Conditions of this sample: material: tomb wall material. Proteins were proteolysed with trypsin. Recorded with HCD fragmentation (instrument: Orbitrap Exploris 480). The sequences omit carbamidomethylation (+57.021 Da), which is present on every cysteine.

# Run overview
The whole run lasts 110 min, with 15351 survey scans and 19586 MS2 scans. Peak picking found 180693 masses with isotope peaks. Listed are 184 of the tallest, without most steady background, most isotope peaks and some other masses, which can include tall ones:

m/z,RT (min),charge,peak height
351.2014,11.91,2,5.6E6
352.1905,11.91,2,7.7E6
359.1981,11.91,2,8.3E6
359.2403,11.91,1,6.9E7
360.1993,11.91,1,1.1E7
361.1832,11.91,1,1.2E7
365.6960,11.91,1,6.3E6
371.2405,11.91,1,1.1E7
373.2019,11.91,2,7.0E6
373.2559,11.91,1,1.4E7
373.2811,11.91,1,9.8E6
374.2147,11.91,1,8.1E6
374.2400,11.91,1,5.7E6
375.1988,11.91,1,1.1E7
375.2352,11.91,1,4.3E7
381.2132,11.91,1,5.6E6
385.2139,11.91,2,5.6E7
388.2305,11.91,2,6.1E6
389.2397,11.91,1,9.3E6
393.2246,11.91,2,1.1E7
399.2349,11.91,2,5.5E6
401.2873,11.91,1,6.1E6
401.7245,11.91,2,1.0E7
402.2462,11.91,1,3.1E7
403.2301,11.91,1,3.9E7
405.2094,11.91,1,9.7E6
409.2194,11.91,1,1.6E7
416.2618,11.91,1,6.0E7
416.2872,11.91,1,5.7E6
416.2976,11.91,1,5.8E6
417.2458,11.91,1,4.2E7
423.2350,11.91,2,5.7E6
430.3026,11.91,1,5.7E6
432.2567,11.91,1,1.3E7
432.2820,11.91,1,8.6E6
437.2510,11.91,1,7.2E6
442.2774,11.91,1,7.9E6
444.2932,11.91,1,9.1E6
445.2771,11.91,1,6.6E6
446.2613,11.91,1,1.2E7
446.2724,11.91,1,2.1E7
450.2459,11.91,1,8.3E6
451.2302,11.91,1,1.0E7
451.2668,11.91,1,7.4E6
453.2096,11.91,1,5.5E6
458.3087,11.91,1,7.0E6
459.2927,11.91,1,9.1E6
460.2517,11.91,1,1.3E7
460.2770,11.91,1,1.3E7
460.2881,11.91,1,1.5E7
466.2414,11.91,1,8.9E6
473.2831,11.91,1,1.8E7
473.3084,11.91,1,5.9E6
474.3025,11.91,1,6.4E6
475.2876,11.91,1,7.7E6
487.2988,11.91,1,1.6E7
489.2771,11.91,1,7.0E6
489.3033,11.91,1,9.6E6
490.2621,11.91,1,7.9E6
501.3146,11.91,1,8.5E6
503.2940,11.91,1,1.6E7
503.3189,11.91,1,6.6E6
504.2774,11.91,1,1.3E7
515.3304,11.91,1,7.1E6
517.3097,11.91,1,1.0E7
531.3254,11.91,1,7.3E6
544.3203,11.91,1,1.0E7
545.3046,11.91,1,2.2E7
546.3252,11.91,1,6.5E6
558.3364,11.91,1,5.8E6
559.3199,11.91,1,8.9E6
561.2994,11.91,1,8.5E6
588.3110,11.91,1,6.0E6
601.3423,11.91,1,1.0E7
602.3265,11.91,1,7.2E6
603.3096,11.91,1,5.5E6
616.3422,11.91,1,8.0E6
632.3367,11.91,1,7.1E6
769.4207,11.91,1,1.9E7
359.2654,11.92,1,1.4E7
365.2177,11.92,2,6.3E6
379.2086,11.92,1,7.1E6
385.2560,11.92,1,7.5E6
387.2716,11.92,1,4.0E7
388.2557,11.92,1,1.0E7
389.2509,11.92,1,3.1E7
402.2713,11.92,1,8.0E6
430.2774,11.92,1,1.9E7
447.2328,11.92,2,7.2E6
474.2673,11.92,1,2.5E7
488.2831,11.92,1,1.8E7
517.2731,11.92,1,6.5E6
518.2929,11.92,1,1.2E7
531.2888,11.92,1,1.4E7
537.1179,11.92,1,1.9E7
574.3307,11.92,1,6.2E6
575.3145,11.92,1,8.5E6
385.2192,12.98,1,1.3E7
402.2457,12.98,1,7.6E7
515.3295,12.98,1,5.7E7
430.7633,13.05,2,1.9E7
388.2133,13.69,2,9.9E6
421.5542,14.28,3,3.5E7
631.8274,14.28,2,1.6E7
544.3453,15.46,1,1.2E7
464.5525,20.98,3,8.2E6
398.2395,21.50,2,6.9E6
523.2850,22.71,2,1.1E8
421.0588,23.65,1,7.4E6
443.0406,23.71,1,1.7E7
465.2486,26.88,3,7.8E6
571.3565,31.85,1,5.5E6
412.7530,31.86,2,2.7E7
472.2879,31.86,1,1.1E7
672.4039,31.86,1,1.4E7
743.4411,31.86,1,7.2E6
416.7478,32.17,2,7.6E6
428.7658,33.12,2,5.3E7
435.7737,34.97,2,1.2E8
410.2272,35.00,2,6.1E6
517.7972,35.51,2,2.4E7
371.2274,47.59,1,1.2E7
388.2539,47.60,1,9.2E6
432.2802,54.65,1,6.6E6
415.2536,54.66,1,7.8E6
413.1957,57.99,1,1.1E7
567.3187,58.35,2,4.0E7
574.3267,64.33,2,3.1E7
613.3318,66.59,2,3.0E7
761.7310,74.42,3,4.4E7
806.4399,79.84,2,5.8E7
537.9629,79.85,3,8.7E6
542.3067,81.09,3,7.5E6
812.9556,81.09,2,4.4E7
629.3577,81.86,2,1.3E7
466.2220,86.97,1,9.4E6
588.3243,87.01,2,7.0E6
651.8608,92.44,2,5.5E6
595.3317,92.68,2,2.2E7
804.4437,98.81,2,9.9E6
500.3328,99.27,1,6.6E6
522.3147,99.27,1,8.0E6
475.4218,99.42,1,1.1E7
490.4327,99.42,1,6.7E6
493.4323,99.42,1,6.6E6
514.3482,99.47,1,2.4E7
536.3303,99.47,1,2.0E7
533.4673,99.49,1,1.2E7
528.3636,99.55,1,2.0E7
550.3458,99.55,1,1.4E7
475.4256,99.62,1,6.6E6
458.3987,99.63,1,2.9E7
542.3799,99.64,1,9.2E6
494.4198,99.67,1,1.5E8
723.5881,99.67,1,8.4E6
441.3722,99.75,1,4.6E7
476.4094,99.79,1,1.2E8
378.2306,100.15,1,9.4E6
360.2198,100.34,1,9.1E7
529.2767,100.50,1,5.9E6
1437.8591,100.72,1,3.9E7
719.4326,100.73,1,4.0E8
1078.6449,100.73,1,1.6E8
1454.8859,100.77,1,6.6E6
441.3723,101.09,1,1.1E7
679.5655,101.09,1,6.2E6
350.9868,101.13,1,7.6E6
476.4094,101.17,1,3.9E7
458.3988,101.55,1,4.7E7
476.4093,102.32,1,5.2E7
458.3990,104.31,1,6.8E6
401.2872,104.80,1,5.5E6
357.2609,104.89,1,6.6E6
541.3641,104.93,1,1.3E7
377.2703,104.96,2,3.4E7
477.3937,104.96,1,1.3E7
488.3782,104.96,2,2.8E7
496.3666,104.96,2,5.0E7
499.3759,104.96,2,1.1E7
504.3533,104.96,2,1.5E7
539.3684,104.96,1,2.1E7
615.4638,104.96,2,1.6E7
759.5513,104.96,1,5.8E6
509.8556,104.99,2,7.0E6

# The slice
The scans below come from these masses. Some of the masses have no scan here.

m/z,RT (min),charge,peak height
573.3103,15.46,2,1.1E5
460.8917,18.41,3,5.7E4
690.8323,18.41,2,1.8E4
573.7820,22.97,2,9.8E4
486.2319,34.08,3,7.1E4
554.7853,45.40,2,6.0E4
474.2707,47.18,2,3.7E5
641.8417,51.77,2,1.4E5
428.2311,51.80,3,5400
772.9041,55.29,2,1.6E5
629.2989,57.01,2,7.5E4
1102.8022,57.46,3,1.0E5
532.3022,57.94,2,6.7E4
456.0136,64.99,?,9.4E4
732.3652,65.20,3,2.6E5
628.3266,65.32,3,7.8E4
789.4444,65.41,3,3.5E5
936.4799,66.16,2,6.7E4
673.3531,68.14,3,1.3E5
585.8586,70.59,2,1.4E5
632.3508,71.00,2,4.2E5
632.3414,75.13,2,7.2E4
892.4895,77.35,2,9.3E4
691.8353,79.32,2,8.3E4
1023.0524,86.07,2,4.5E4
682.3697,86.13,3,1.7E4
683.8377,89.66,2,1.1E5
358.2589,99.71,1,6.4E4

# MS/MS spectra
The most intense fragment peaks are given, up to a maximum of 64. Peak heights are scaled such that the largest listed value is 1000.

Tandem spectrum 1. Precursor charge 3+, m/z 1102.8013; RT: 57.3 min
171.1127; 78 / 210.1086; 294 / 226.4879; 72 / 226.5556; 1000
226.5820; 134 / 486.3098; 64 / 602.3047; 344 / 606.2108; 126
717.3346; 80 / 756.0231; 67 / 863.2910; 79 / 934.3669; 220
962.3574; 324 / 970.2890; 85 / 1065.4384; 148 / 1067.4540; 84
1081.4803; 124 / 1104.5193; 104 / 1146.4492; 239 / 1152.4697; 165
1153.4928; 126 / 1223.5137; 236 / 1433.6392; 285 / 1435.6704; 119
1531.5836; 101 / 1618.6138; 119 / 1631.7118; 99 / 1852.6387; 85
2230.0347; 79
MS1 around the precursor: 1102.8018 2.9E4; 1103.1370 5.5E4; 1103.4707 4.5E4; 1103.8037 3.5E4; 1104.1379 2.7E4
Proposed peptides:
  (ac)-SCCRPCVPSPCGASGPTPLASSCSEPCVAR | probable, 90%
Fragment matches: 171.1127 [VA internal]; 602.3047 [y5]; 606.2108 [b4]; 863.2910 [b6]; 934.3669 [a7]; 962.3574 [b7]; 1065.4384 [y9]; 1146.4492 [b9]; 1152.4697 [y10]; 1223.5137 [y11]; 1433.6392 [y13]; 1531.5836 [b13]; 1618.6138 [b14]

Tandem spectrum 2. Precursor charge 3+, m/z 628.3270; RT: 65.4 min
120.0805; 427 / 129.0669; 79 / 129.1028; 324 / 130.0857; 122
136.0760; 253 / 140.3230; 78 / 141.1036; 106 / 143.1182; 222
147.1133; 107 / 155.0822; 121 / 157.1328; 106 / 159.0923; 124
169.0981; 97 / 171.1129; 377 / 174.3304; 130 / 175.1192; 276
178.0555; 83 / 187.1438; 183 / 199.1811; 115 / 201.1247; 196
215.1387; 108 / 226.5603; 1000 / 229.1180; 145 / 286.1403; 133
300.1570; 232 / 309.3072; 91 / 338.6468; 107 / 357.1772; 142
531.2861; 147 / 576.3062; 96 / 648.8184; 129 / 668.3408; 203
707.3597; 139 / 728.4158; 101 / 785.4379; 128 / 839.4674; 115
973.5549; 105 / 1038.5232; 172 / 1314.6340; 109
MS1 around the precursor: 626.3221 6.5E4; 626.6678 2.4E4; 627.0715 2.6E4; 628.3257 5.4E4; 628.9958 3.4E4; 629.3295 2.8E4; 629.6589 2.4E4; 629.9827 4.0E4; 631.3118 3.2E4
Proposed peptides:
  LGEVAVEFEQIHNIER | secure, 99%
Fragment matches: 120.0805 [immonium F]; 143.1182 [a2]; 171.1129 [b2]; 175.1192 [y1]; 286.1403 [GEV internal]; 300.1570 [b3]; 357.1772 [NIE internal]; 531.2861 [y4]; 648.8184 [y10-H2O^2]; 668.3408 [y5]; 707.3597 [y11^2]; 1038.5232 [y8]; 1314.6340 [y10]

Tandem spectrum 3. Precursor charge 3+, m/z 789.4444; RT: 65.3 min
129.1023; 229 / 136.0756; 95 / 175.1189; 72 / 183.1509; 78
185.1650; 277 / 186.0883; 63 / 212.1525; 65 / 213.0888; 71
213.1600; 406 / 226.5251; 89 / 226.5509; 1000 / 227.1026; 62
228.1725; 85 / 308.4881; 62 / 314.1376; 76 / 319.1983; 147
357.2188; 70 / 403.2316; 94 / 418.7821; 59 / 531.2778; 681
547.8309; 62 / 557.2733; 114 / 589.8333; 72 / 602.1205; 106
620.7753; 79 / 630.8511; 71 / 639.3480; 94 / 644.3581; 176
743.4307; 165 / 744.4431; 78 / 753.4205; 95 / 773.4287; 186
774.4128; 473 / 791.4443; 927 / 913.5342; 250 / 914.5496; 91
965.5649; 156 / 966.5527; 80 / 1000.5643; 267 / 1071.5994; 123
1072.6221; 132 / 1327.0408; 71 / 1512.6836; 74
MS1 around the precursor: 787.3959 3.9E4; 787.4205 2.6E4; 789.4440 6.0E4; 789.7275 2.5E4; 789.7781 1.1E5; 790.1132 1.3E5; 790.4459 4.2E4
Proposed peptides:
  IVVKPLDAEQTTASGLVIPDTAK | probable, 90%
Fragment matches: 129.1023 [y1-H2O]; 185.1650 [a2]; 212.1525 [b4-NH3^2]; 213.1600 [b2]; 319.1983 [y3]; 531.2778 [y5]; 639.3480 [b12-H2O^2]; 644.3581 [y6]; 743.4307 [y7]; 913.5342 [y9]; 965.5649 [b9]; 1000.5643 [y10]; 1071.5994 [y11]

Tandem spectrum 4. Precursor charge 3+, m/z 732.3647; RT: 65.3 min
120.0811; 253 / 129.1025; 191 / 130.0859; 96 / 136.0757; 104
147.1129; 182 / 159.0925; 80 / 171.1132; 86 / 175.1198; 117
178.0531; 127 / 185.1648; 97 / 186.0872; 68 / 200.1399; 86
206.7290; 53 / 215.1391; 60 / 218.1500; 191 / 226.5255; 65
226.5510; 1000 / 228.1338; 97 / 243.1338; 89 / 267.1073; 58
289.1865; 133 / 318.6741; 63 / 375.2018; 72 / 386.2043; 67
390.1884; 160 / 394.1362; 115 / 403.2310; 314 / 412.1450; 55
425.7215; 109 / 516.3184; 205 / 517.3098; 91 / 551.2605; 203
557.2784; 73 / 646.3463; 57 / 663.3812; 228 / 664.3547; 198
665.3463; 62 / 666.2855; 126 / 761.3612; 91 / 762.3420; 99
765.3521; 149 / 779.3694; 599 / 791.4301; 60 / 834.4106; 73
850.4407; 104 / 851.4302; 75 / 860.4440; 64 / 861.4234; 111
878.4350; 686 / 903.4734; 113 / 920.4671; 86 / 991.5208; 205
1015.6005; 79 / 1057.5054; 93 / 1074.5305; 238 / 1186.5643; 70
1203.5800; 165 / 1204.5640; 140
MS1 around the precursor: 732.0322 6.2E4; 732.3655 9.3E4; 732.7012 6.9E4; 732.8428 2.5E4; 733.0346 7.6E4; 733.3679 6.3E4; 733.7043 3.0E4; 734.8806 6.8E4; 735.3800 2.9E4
Proposed peptides:
  LPFQTQ(deam)DLMELVHCHVAR | outside chance, 25%
  LPFQ(deam)TQDLMELVHCHVAR | outside chance, 20%
  LPFQTQDLMELVHCHVAR isolated at M+1 | outside chance, 10%
Fragment matches for the first candidate: 120.0811 [immonium F]; 175.1198 [y1]; 390.1884 [y6^2]; 762.3420 [y6-NH3]; 779.3694 [y6]; 878.4350 [y7]; 991.5208 [y8]; 1057.5054 [b9-H2O]

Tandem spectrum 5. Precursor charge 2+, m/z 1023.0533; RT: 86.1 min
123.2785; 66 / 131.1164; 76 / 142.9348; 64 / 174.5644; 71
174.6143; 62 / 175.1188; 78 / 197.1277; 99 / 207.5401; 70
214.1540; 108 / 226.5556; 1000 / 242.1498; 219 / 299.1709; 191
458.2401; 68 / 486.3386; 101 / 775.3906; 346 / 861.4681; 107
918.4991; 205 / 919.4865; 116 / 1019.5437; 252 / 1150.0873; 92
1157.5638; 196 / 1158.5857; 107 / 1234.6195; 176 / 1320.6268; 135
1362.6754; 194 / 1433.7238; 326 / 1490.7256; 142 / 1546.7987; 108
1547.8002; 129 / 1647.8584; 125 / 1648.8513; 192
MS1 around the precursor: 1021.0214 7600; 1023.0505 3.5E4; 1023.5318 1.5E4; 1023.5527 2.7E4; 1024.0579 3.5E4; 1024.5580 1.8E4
Proposed peptides:
  IQGVTLAEDVTGPYDVIVR | secure, 99%
Fragment matches: 175.1188 [y1]; 214.1540 [a2]; 242.1498 [b2]; 299.1709 [b3]; 486.3386 [y4]; 861.4681 [y7]; 918.4991 [y8]; 1019.5437 [y9]; 1362.6754 [y12]; 1433.7238 [y13]; 1546.7987 [y14]; 1547.8002 [y14 iso1]; 1647.8584 [y15]; 1648.8513 [y15 iso1]

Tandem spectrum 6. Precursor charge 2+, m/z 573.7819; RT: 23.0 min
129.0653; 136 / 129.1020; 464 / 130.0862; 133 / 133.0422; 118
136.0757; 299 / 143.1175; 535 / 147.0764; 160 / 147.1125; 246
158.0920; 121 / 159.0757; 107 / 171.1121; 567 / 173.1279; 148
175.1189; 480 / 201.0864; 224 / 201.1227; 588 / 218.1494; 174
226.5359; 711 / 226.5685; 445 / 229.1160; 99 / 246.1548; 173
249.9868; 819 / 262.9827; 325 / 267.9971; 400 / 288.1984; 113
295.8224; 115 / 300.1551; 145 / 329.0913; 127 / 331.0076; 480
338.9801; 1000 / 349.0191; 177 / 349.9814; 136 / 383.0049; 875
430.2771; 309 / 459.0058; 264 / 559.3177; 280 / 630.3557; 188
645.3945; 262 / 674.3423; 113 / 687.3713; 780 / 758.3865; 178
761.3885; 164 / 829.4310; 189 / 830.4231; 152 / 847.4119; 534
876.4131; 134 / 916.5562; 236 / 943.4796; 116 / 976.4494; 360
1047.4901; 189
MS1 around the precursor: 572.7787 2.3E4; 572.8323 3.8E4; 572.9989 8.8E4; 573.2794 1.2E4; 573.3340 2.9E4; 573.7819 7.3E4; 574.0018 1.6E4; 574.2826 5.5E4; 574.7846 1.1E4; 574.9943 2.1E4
Proposed peptides:
  VAECGAEALAR | secure, 99%
Fragment matches: 133.0422 [immonium C(cam)]; 143.1175 [a2]; 158.0920 [y1-NH3]; 171.1121 [b2]; 175.1189 [y1]; 246.1548 [y2]; 300.1551 [b3]; 430.2771 [y4]; 559.3177 [y5]; 630.3557 [y6]; 687.3713 [y7]; 847.4119 [y8]; 976.4494 [y9]; 1047.4901 [y10]

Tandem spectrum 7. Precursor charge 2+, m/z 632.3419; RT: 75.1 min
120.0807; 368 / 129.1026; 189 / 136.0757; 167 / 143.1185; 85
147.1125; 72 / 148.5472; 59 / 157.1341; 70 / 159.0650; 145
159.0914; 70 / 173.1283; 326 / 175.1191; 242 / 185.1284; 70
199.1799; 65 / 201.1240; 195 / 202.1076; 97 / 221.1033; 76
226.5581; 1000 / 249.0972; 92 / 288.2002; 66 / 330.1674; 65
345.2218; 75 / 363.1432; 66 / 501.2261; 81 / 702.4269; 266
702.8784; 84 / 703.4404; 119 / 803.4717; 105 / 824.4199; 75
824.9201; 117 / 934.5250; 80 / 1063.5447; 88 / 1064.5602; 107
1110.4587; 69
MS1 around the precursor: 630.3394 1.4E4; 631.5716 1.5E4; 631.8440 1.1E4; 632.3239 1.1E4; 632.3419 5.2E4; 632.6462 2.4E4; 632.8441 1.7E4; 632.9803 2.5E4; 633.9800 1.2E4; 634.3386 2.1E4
Proposed peptides:
  SLEMTPFIVAR | secure, 99%
Fragment matches: 120.0807 [immonium F]; 173.1283 [a2]; 175.1191 [y1]; 201.1240 [b2]; 330.1674 [b3]; 345.2218 [y3]; 702.4269 [y6]; 803.4717 [y7]; 934.5250 [y8]; 1063.5447 [y9]

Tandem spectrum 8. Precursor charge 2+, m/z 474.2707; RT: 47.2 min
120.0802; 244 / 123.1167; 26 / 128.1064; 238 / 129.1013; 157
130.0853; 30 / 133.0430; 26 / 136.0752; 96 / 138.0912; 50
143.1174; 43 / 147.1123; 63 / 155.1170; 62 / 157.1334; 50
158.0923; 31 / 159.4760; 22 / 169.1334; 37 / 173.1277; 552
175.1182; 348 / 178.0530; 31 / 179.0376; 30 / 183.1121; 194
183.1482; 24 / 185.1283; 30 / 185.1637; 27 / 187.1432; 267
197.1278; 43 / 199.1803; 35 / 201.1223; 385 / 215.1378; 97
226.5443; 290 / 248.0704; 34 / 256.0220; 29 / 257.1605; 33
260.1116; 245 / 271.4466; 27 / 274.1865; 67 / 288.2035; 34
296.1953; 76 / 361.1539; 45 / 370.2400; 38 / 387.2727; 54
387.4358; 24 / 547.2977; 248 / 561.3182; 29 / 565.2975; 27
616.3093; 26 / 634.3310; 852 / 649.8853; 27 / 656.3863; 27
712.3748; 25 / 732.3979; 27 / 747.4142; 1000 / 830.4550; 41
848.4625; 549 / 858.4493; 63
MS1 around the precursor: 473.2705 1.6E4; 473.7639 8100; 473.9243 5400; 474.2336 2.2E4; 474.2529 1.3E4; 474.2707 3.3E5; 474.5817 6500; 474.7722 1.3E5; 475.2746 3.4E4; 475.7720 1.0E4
Proposed peptides:
  VTLSCLVR | secure, 99%
Fragment matches: 133.0430 [immonium C(cam)]; 158.0923 [y1-NH3]; 173.1277 [a2]; 175.1182 [y1]; 183.1121 [b2-H2O]; 187.1432 [TL-CO internal]; 197.1278 [TL-H2O internal]; 201.1223 [b2]; 215.1378 [TL internal]; 248.0704 [SC internal]; 257.1605 [y2-NH3]; 274.1865 [y2]; 296.1953 [b3-H2O]; 361.1539 [LSC internal]; 370.2400 [y3-NH3]; 387.2727 [y3]; 547.2977 [y4]; 634.3310 [y5]; 747.4142 [y6]; 830.4550 [y7-H2O]; 848.4625 [y7]

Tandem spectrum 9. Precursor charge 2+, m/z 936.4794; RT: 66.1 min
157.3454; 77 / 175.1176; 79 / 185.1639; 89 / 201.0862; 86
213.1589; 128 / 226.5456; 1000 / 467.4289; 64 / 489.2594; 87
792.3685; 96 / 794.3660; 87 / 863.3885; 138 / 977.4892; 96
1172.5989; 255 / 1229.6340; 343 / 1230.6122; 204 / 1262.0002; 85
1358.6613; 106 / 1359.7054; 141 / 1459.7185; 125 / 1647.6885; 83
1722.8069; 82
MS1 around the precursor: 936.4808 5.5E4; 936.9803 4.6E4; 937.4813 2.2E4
Proposed peptides:
  VLAETEGPVIATSDWQR | secure, 99%
Fragment matches: 175.1176 [y1]; 185.1639 [a2]; 201.0862 [AE internal]; 213.1589 [b2]; 489.2594 [y3]; 792.3685 [y6]; 863.3885 [y7]; 1172.5989 [y10]; 1229.6340 [y11]; 1358.6613 [y12]; 1459.7185 [y13]

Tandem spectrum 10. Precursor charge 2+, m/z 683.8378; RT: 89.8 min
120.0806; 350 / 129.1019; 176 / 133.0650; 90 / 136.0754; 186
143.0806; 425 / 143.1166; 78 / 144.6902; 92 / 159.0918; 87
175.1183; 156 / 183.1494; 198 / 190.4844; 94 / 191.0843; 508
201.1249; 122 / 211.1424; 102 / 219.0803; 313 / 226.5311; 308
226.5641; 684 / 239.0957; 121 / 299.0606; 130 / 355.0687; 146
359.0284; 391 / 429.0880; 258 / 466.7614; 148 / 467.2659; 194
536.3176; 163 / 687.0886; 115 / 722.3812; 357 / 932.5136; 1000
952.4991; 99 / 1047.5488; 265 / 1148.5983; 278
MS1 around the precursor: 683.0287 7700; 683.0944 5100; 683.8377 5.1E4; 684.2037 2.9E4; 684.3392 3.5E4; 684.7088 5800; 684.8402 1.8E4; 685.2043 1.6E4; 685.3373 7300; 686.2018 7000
Proposed peptides:
  SMTDPIADFLTR | secure, 99%
Fragment matches: 120.0806 [immonium F]; 175.1183 [y1]; 183.1494 [PI-CO internal]; 191.0843 [a2]; 211.1424 [PI internal]; 219.0803 [b2]; 466.7614 [y8^2]; 536.3176 [y4]; 722.3812 [y6]; 932.5136 [y8]; 1047.5488 [y9]; 1148.5983 [y10]

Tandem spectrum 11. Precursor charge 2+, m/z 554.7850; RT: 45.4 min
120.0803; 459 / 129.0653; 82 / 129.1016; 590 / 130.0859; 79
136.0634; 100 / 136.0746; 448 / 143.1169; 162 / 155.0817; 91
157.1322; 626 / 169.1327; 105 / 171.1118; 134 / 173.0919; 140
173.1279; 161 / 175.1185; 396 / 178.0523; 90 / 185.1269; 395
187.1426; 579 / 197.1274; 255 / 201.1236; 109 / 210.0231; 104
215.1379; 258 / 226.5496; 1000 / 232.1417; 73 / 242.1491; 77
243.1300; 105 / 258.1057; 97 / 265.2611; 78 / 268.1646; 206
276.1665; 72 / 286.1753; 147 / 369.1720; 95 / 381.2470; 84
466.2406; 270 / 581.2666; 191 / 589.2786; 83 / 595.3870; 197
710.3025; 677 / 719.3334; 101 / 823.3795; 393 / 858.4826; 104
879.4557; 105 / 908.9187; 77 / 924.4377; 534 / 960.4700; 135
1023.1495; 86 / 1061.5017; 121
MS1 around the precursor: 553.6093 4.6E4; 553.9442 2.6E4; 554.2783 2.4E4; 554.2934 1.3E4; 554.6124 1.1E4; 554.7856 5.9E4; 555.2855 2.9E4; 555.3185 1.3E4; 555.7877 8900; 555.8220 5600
Proposed peptides:
  ALTIEDAYGR | secure, 99%
Fragment matches: 136.0746 [immonium Y]; 157.1322 [a2]; 175.1185 [y1]; 185.1269 [b2]; 187.1426 [LT-CO internal]; 197.1274 [LT-H2O internal]; 215.1379 [LT internal]; 232.1417 [y2]; 268.1646 [b3-H2O]; 286.1753 [b3]; 381.2470 [b4-H2O]; 466.2406 [y4]; 581.2666 [y5]; 710.3025 [y6]; 924.4377 [y8]

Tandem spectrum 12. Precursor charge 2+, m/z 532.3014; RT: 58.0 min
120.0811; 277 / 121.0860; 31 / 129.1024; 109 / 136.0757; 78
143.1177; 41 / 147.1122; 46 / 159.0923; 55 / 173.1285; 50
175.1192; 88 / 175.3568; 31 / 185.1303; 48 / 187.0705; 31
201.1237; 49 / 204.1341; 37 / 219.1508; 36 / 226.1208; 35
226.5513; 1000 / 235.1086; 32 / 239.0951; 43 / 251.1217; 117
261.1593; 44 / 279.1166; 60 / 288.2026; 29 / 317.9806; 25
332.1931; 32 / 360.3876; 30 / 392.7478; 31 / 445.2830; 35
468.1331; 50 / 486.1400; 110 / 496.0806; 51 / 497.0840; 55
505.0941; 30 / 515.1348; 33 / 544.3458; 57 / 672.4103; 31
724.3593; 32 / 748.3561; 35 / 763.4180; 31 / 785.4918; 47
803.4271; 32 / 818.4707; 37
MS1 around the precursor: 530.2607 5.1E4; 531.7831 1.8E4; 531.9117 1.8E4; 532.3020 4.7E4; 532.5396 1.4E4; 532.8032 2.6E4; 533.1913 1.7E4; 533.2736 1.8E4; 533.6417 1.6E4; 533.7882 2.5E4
Proposed peptides:
  MFIQVIQGK | secure, 98%
Fragment matches: 120.0811 [immonium F]; 121.0860 [immonium F iso1]; 129.1024 [y1-H2O]; 147.1122 [y1]; 204.1341 [y2]; 251.1217 [a2]; 279.1166 [b2]; 332.1931 [y3]; 445.2830 [y4]; 544.3458 [y5]; 672.4103 [y6]; 785.4918 [y7]

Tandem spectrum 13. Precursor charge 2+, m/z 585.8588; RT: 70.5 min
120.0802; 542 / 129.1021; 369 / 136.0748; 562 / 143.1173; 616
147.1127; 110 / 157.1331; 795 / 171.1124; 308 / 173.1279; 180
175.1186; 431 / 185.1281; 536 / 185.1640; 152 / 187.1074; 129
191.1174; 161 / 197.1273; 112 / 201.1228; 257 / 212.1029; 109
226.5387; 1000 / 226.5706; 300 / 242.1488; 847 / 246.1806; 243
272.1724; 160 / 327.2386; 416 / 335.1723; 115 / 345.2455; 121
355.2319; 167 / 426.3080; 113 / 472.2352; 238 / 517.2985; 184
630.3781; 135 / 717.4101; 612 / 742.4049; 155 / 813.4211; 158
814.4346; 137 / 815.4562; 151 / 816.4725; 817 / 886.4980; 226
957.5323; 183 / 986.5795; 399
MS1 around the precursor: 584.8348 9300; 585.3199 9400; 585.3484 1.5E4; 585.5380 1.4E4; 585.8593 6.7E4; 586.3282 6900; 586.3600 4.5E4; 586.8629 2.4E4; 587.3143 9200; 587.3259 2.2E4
Proposed peptides:
  LAGIVSIGDVVK | secure, 99%
Fragment matches: 129.1021 [y1-H2O]; 143.1173 [GI-CO internal]; 147.1127 [y1]; 157.1331 [a2]; 171.1124 [GI internal]; 173.1279 [SI-CO internal]; 185.1281 [b2]; 187.1074 [VS internal]; 201.1228 [SI internal]; 242.1488 [b3]; 246.1806 [y2]; 327.2386 [y3-H2O]; 345.2455 [y3]; 355.2319 [b4]; 517.2985 [y5]; 630.3781 [y6]; 717.4101 [y7]; 816.4725 [y8]; 986.5795 [y10]

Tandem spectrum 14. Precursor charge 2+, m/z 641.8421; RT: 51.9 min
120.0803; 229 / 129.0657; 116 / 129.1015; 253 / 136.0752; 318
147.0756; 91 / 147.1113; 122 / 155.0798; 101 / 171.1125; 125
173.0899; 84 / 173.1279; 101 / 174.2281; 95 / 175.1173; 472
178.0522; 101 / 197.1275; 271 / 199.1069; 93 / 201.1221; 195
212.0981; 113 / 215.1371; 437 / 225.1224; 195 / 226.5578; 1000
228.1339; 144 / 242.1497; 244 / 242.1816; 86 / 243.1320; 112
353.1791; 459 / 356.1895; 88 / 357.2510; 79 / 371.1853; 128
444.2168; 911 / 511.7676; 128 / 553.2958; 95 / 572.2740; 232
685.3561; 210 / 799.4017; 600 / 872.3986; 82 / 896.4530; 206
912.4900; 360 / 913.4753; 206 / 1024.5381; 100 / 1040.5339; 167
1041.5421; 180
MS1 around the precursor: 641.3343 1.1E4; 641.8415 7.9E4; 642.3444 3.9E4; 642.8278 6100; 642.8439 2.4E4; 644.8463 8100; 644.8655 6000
Proposed peptides:
  ELQLNLQPGDR | secure, 99%
Fragment matches: 155.0798 [PG internal]; 175.1173 [y1]; 215.1371 [a2]; 225.1224 [b2-H2O]; 228.1339 [LN internal]; 242.1497 [LQ internal]; 243.1320 [b2]; 353.1791 [b3-H2O]; 356.1895 [QLN internal]; 371.1853 [b3]; 444.2168 [y4]; 511.7676 [y9-H2O^2]; 572.2740 [y5]; 685.3561 [y6]; 799.4017 [y7]; 912.4900 [y8]; 1040.5339 [y9]; 1041.5421 [y9 iso1]

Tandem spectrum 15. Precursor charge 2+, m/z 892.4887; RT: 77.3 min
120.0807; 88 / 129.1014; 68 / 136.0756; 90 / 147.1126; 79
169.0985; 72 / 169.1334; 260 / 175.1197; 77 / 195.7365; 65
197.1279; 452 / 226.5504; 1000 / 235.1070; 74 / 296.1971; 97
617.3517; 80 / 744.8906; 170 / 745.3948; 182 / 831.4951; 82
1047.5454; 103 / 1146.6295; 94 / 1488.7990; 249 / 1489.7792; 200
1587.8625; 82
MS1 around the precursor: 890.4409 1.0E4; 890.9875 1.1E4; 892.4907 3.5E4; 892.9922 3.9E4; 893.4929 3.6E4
Proposed peptides:
  VPVPTGSVTDLTVELD(me)K | outside chance, 25%
  VPVPTGSVTDLTVE(me)LDK | outside chance, 15%
Fragment matches for the first candidate: 129.1014 [y1-H2O]; 147.1126 [y1]; 169.1334 [a2]; 197.1279 [b2]; 296.1971 [b3]; 617.3517 [y5]; 744.8906 [y14^2]; 745.3948 [y14^2 iso1]; 831.4951 [y7]; 1047.5454 [y9]; 1146.6295 [y10]; 1488.7990 [y14]; 1587.8625 [y15]

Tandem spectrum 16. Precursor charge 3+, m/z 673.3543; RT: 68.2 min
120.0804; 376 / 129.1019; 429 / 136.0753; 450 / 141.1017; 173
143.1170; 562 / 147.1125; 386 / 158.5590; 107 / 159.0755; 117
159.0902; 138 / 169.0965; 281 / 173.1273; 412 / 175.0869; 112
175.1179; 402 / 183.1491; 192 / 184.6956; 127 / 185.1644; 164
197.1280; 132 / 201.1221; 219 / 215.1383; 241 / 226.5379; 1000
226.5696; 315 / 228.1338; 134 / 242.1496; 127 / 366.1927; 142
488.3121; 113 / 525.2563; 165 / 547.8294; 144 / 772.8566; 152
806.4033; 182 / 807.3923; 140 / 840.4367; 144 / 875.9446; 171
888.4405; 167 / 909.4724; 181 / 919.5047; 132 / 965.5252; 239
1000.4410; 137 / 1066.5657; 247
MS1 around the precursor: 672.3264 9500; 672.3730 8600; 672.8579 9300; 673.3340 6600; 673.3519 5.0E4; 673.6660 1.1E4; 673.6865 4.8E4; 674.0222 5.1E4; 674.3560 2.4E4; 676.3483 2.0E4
Proposed peptides:
  GLPAGEGLDAATGEYKDLIK | probable, 90%
Fragment matches: 129.1019 [y1-H2O]; 136.0753 [immonium Y]; 143.1170 [a2]; 147.1125 [y1]; 488.3121 [y4]; 525.2563 [b6]; 840.4367 [y16^2]; 875.9446 [y17^2]; 965.5252 [y8]; 1066.5657 [y9]

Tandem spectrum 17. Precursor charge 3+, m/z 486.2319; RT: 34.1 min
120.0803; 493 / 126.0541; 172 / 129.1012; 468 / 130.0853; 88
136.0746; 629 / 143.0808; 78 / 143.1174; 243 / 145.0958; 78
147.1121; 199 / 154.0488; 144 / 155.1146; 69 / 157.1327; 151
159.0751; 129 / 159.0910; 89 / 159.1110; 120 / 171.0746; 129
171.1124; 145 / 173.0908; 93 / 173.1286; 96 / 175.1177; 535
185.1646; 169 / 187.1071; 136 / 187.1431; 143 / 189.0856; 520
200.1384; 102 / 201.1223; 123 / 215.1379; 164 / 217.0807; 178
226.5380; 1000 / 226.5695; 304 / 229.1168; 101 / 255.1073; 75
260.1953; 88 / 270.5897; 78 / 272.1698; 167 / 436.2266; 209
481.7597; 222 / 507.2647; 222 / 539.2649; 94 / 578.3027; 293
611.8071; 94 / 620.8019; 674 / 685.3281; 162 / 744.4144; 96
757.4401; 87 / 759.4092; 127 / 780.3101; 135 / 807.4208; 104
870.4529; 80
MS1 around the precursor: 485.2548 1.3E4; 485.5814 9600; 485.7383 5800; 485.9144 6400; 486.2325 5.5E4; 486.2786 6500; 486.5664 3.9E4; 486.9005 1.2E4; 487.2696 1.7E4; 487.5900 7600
Proposed peptides:
  SEYDREVAAFNR | secure, 99%
Fragment matches: 120.0803 [immonium F]; 136.0746 [immonium Y]; 143.0808 [AA internal]; 143.1174 [VA-CO internal]; 171.1124 [VA internal]; 175.1177 [y1]; 189.0856 [a2]; 201.1223 [EV-CO internal]; 217.0807 [b2]; 229.1168 [EV internal]; 436.2266 [y3]; 481.7597 [y8^2]; 507.2647 [y4]; 539.2649 [y9^2]; 578.3027 [y5]; 620.8019 [y10^2]; 685.3281 [y11^2]; 780.3101 [b6]

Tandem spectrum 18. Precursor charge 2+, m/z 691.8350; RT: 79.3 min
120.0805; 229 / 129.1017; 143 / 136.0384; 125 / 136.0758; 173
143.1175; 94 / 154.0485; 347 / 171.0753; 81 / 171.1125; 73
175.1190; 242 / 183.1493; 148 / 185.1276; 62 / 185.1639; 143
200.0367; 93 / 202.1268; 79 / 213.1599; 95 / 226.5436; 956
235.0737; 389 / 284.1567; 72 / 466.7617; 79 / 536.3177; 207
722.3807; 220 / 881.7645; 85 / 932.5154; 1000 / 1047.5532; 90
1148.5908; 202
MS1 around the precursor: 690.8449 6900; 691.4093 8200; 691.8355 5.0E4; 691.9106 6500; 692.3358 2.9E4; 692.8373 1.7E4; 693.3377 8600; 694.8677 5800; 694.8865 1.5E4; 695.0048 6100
Compared with scan 10, the neutral mass is about 15.99 Da heavier. The peaks in common include scan 10's y1, y4, y6, y8, y8^2, y9 and y10. Moved by the same mass: that scan's b2 to 235.0737.
Proposed peptides:
  SM(ox)TDPIADFLTR | secure, 99%
Fragment matches: 120.0805 [immonium F]; 171.0753 [b2-CH4SO]; 175.1190 [y1]; 185.1276 [IA internal]; 235.0737 [b2]; 466.7617 [y8^2]; 536.3177 [y4]; 722.3807 [y6]; 932.5154 [y8]; 1047.5532 [y9]; 1148.5908 [y10]

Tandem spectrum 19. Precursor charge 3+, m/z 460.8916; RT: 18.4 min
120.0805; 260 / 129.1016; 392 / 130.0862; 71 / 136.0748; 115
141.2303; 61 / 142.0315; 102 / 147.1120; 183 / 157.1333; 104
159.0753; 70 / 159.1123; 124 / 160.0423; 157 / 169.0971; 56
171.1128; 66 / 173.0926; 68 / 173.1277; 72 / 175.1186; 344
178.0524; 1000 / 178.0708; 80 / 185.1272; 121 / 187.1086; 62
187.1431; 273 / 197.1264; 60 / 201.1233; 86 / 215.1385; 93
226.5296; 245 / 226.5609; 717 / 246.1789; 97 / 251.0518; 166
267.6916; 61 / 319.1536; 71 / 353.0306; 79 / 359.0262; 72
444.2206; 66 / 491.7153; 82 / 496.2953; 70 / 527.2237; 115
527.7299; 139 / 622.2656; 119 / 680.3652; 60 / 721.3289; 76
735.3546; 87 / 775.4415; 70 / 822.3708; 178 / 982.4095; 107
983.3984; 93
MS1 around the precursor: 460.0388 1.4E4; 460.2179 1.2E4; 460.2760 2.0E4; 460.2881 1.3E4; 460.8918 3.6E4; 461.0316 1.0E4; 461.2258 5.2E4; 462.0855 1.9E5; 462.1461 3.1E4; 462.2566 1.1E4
Proposed peptides:
  ITLACTECKER | probable, 90%
Fragment matches: 175.1186 [y1]; 187.1431 [a2]; 197.1264 [b2-H2O]; 215.1385 [b2]; 491.7153 [y7^2]; 527.2237 [y8^2]; 527.7299 [y8^2 iso1]; 721.3289 [y5]; 822.3708 [y6]; 982.4095 [y7]

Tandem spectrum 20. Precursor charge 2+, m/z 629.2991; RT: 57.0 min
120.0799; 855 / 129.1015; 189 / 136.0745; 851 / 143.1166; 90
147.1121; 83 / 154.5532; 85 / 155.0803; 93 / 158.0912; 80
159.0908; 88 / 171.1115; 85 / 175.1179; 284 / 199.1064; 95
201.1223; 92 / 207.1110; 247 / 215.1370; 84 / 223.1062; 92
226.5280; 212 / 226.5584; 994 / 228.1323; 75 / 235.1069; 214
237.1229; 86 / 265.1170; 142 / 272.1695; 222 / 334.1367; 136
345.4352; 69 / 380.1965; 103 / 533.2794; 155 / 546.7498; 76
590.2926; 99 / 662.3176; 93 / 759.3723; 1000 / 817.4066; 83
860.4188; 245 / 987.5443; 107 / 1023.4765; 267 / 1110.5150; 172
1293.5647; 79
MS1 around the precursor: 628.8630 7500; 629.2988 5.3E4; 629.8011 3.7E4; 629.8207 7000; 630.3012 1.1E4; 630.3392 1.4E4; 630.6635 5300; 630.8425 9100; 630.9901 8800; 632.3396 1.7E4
Proposed peptides:
  FSYTPETWAR | secure, 99%
Fragment matches: 120.0799 [immonium F]; 136.0745 [immonium Y]; 158.0912 [y1-NH3]; 159.0908 [immonium W]; 171.1115 [TP-CO internal]; 175.1179 [y1]; 199.1064 [TP internal]; 207.1110 [a2]; 235.1069 [b2]; 237.1229 [YT-CO internal]; 265.1170 [YT internal]; 533.2794 [y4]; 546.7498 [y9-H2O^2]; 662.3176 [y5]; 759.3723 [y6]; 860.4188 [y7]; 1023.4765 [y8]; 1110.5150 [y9]

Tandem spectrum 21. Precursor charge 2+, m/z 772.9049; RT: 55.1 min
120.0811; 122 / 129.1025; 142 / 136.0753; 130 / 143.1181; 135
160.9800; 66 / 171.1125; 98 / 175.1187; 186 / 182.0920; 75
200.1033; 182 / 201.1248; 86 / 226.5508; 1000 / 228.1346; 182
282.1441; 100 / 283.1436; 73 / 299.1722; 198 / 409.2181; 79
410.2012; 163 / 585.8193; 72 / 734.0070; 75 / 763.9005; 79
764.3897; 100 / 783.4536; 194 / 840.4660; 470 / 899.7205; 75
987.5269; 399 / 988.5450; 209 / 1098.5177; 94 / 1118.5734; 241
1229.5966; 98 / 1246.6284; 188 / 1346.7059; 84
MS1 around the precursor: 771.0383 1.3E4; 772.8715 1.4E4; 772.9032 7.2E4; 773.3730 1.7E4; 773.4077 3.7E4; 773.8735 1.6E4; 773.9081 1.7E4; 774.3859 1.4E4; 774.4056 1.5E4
Proposed peptides:
  QAVQMFGPAQAAVAR | secure, 99%
Fragment matches: 120.0811 [immonium F]; 143.1181 [AV-CO internal]; 171.1125 [AV internal]; 175.1187 [y1]; 182.0920 [b2-H2O]; 200.1033 [b2]; 228.1346 [VQ internal]; 282.1441 [b3-NH3]; 299.1722 [b3]; 409.2181 [b4-H2O]; 410.2012 [b4-NH3]; 763.9005 [precursor-H2O^2]; 764.3897 [precursor-NH3^2]; 783.4536 [y8]; 840.4660 [y9]; 987.5269 [y10]; 1118.5734 [y11]; 1229.5966 [y12-NH3]; 1246.6284 [y12]

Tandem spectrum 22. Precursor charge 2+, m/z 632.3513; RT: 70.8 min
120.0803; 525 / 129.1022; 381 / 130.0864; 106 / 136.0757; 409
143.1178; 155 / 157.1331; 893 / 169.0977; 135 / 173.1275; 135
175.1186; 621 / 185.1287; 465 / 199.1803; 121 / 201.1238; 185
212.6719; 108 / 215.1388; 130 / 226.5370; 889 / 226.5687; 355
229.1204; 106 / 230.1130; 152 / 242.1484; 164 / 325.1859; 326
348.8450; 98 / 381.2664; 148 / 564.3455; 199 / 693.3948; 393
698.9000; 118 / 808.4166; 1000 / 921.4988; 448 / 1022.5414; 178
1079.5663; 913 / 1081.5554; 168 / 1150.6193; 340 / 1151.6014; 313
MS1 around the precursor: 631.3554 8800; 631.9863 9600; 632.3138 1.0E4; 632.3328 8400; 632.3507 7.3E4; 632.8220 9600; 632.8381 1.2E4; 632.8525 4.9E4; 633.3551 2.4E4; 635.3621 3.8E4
Proposed peptides:
  LAGTIDELIYR | secure, 99%
Fragment matches: 136.0757 [immonium Y]; 157.1331 [a2]; 175.1186 [y1]; 185.1287 [b2]; 215.1388 [TI internal]; 230.1130 [AGT internal]; 242.1484 [b3]; 325.1859 [b4-H2O]; 564.3455 [y4]; 693.3948 [y5]; 808.4166 [y6]; 921.4988 [y7]; 1022.5414 [y8]; 1079.5663 [y9]; 1150.6193 [y10]

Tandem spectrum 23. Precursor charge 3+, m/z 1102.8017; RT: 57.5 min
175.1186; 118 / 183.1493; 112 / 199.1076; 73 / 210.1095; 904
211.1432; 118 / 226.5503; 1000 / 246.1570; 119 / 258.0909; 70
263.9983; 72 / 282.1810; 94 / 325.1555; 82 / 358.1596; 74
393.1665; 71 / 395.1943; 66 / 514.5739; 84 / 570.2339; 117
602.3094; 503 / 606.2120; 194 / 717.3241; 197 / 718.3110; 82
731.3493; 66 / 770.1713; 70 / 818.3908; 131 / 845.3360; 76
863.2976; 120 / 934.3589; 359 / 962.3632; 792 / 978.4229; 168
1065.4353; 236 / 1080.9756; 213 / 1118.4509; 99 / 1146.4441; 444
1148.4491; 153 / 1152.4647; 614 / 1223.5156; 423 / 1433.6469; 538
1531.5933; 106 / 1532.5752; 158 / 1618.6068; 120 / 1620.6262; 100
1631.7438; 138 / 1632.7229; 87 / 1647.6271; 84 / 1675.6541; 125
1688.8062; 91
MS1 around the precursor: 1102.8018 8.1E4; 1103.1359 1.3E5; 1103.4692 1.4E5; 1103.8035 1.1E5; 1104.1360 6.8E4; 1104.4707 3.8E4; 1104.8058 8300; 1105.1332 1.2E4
Same precursor as scan 1 and at about the same time. The peaks in common include that scan's b9, b13, b14, y5, y9, y10, y11 and y13.
Proposed peptides:
  (ac)-SCCRPCVPSPCGASGPTPLASSCSEPCVAR | secure, 99%
Fragment matches: 175.1186 [y1]; 183.1493 [PL-CO internal]; 199.1076 [PT internal]; 211.1432 [PL internal]; 246.1570 [y2]; 258.0909 [PC internal]; 282.1810 [PLA internal]; 570.2339 [PSPCGA internal]; 602.3094 [y5]; 606.2120 [b4]; 717.3241 [y13^2]; 731.3493 [y6]; 818.3908 [y7]; 863.2976 [b6]; 962.3632 [b7]; 978.4229 [y8]; 1065.4353 [y9]; 1080.9756 [y21^2]; 1118.4509 [a9]; 1146.4441 [b9]; 1152.4647 [y10]; 1223.5156 [y11]; 1433.6469 [y13]; 1531.5933 [b13]; 1618.6068 [b14]; 1631.7438 [y15]; 1675.6541 [b15]; 1688.8062 [y16]

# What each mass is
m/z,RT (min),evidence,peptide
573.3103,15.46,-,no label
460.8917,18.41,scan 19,ITLACTECKER
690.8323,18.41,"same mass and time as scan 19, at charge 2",ITLACTECKER
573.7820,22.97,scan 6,VAECGAEALAR
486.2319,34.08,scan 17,SEYDREVAAFNR
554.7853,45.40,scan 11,ALTIEDAYGR
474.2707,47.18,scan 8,VTLSCLVR
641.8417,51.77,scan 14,ELQLNLQPGDR
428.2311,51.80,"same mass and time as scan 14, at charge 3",ELQLNLQPGDR
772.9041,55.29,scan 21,QAVQMFGPAQAAVAR
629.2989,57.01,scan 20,FSYTPETWAR
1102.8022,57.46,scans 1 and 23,(ac)-SCCRPCVPSPCGASGPTPLASSCSEPCVAR
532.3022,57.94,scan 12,MFIQVIQGK
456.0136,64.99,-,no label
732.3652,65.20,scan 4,LPFQTQ(deam)DLMELVHCHVAR (only a guess)
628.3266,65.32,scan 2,LGEVAVEFEQIHNIER
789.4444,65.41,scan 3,IVVKPLDAEQTTASGLVIPDTAK
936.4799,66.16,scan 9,VLAETEGPVIATSDWQR
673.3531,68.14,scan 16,GLPAGEGLDAATGEYKDLIK
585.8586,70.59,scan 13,LAGIVSIGDVVK
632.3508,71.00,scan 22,LAGTIDELIYR
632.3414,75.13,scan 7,SLEMTPFIVAR
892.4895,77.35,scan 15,VPVPTGSVTDLTVELD(me)K (only a guess)
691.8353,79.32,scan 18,SM(ox)TDPIADFLTR
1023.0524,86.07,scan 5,IQGVTLAEDVTGPYDVIVR
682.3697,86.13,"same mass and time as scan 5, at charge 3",IQGVTLAEDVTGPYDVIVR
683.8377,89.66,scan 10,SMTDPIADFLTR
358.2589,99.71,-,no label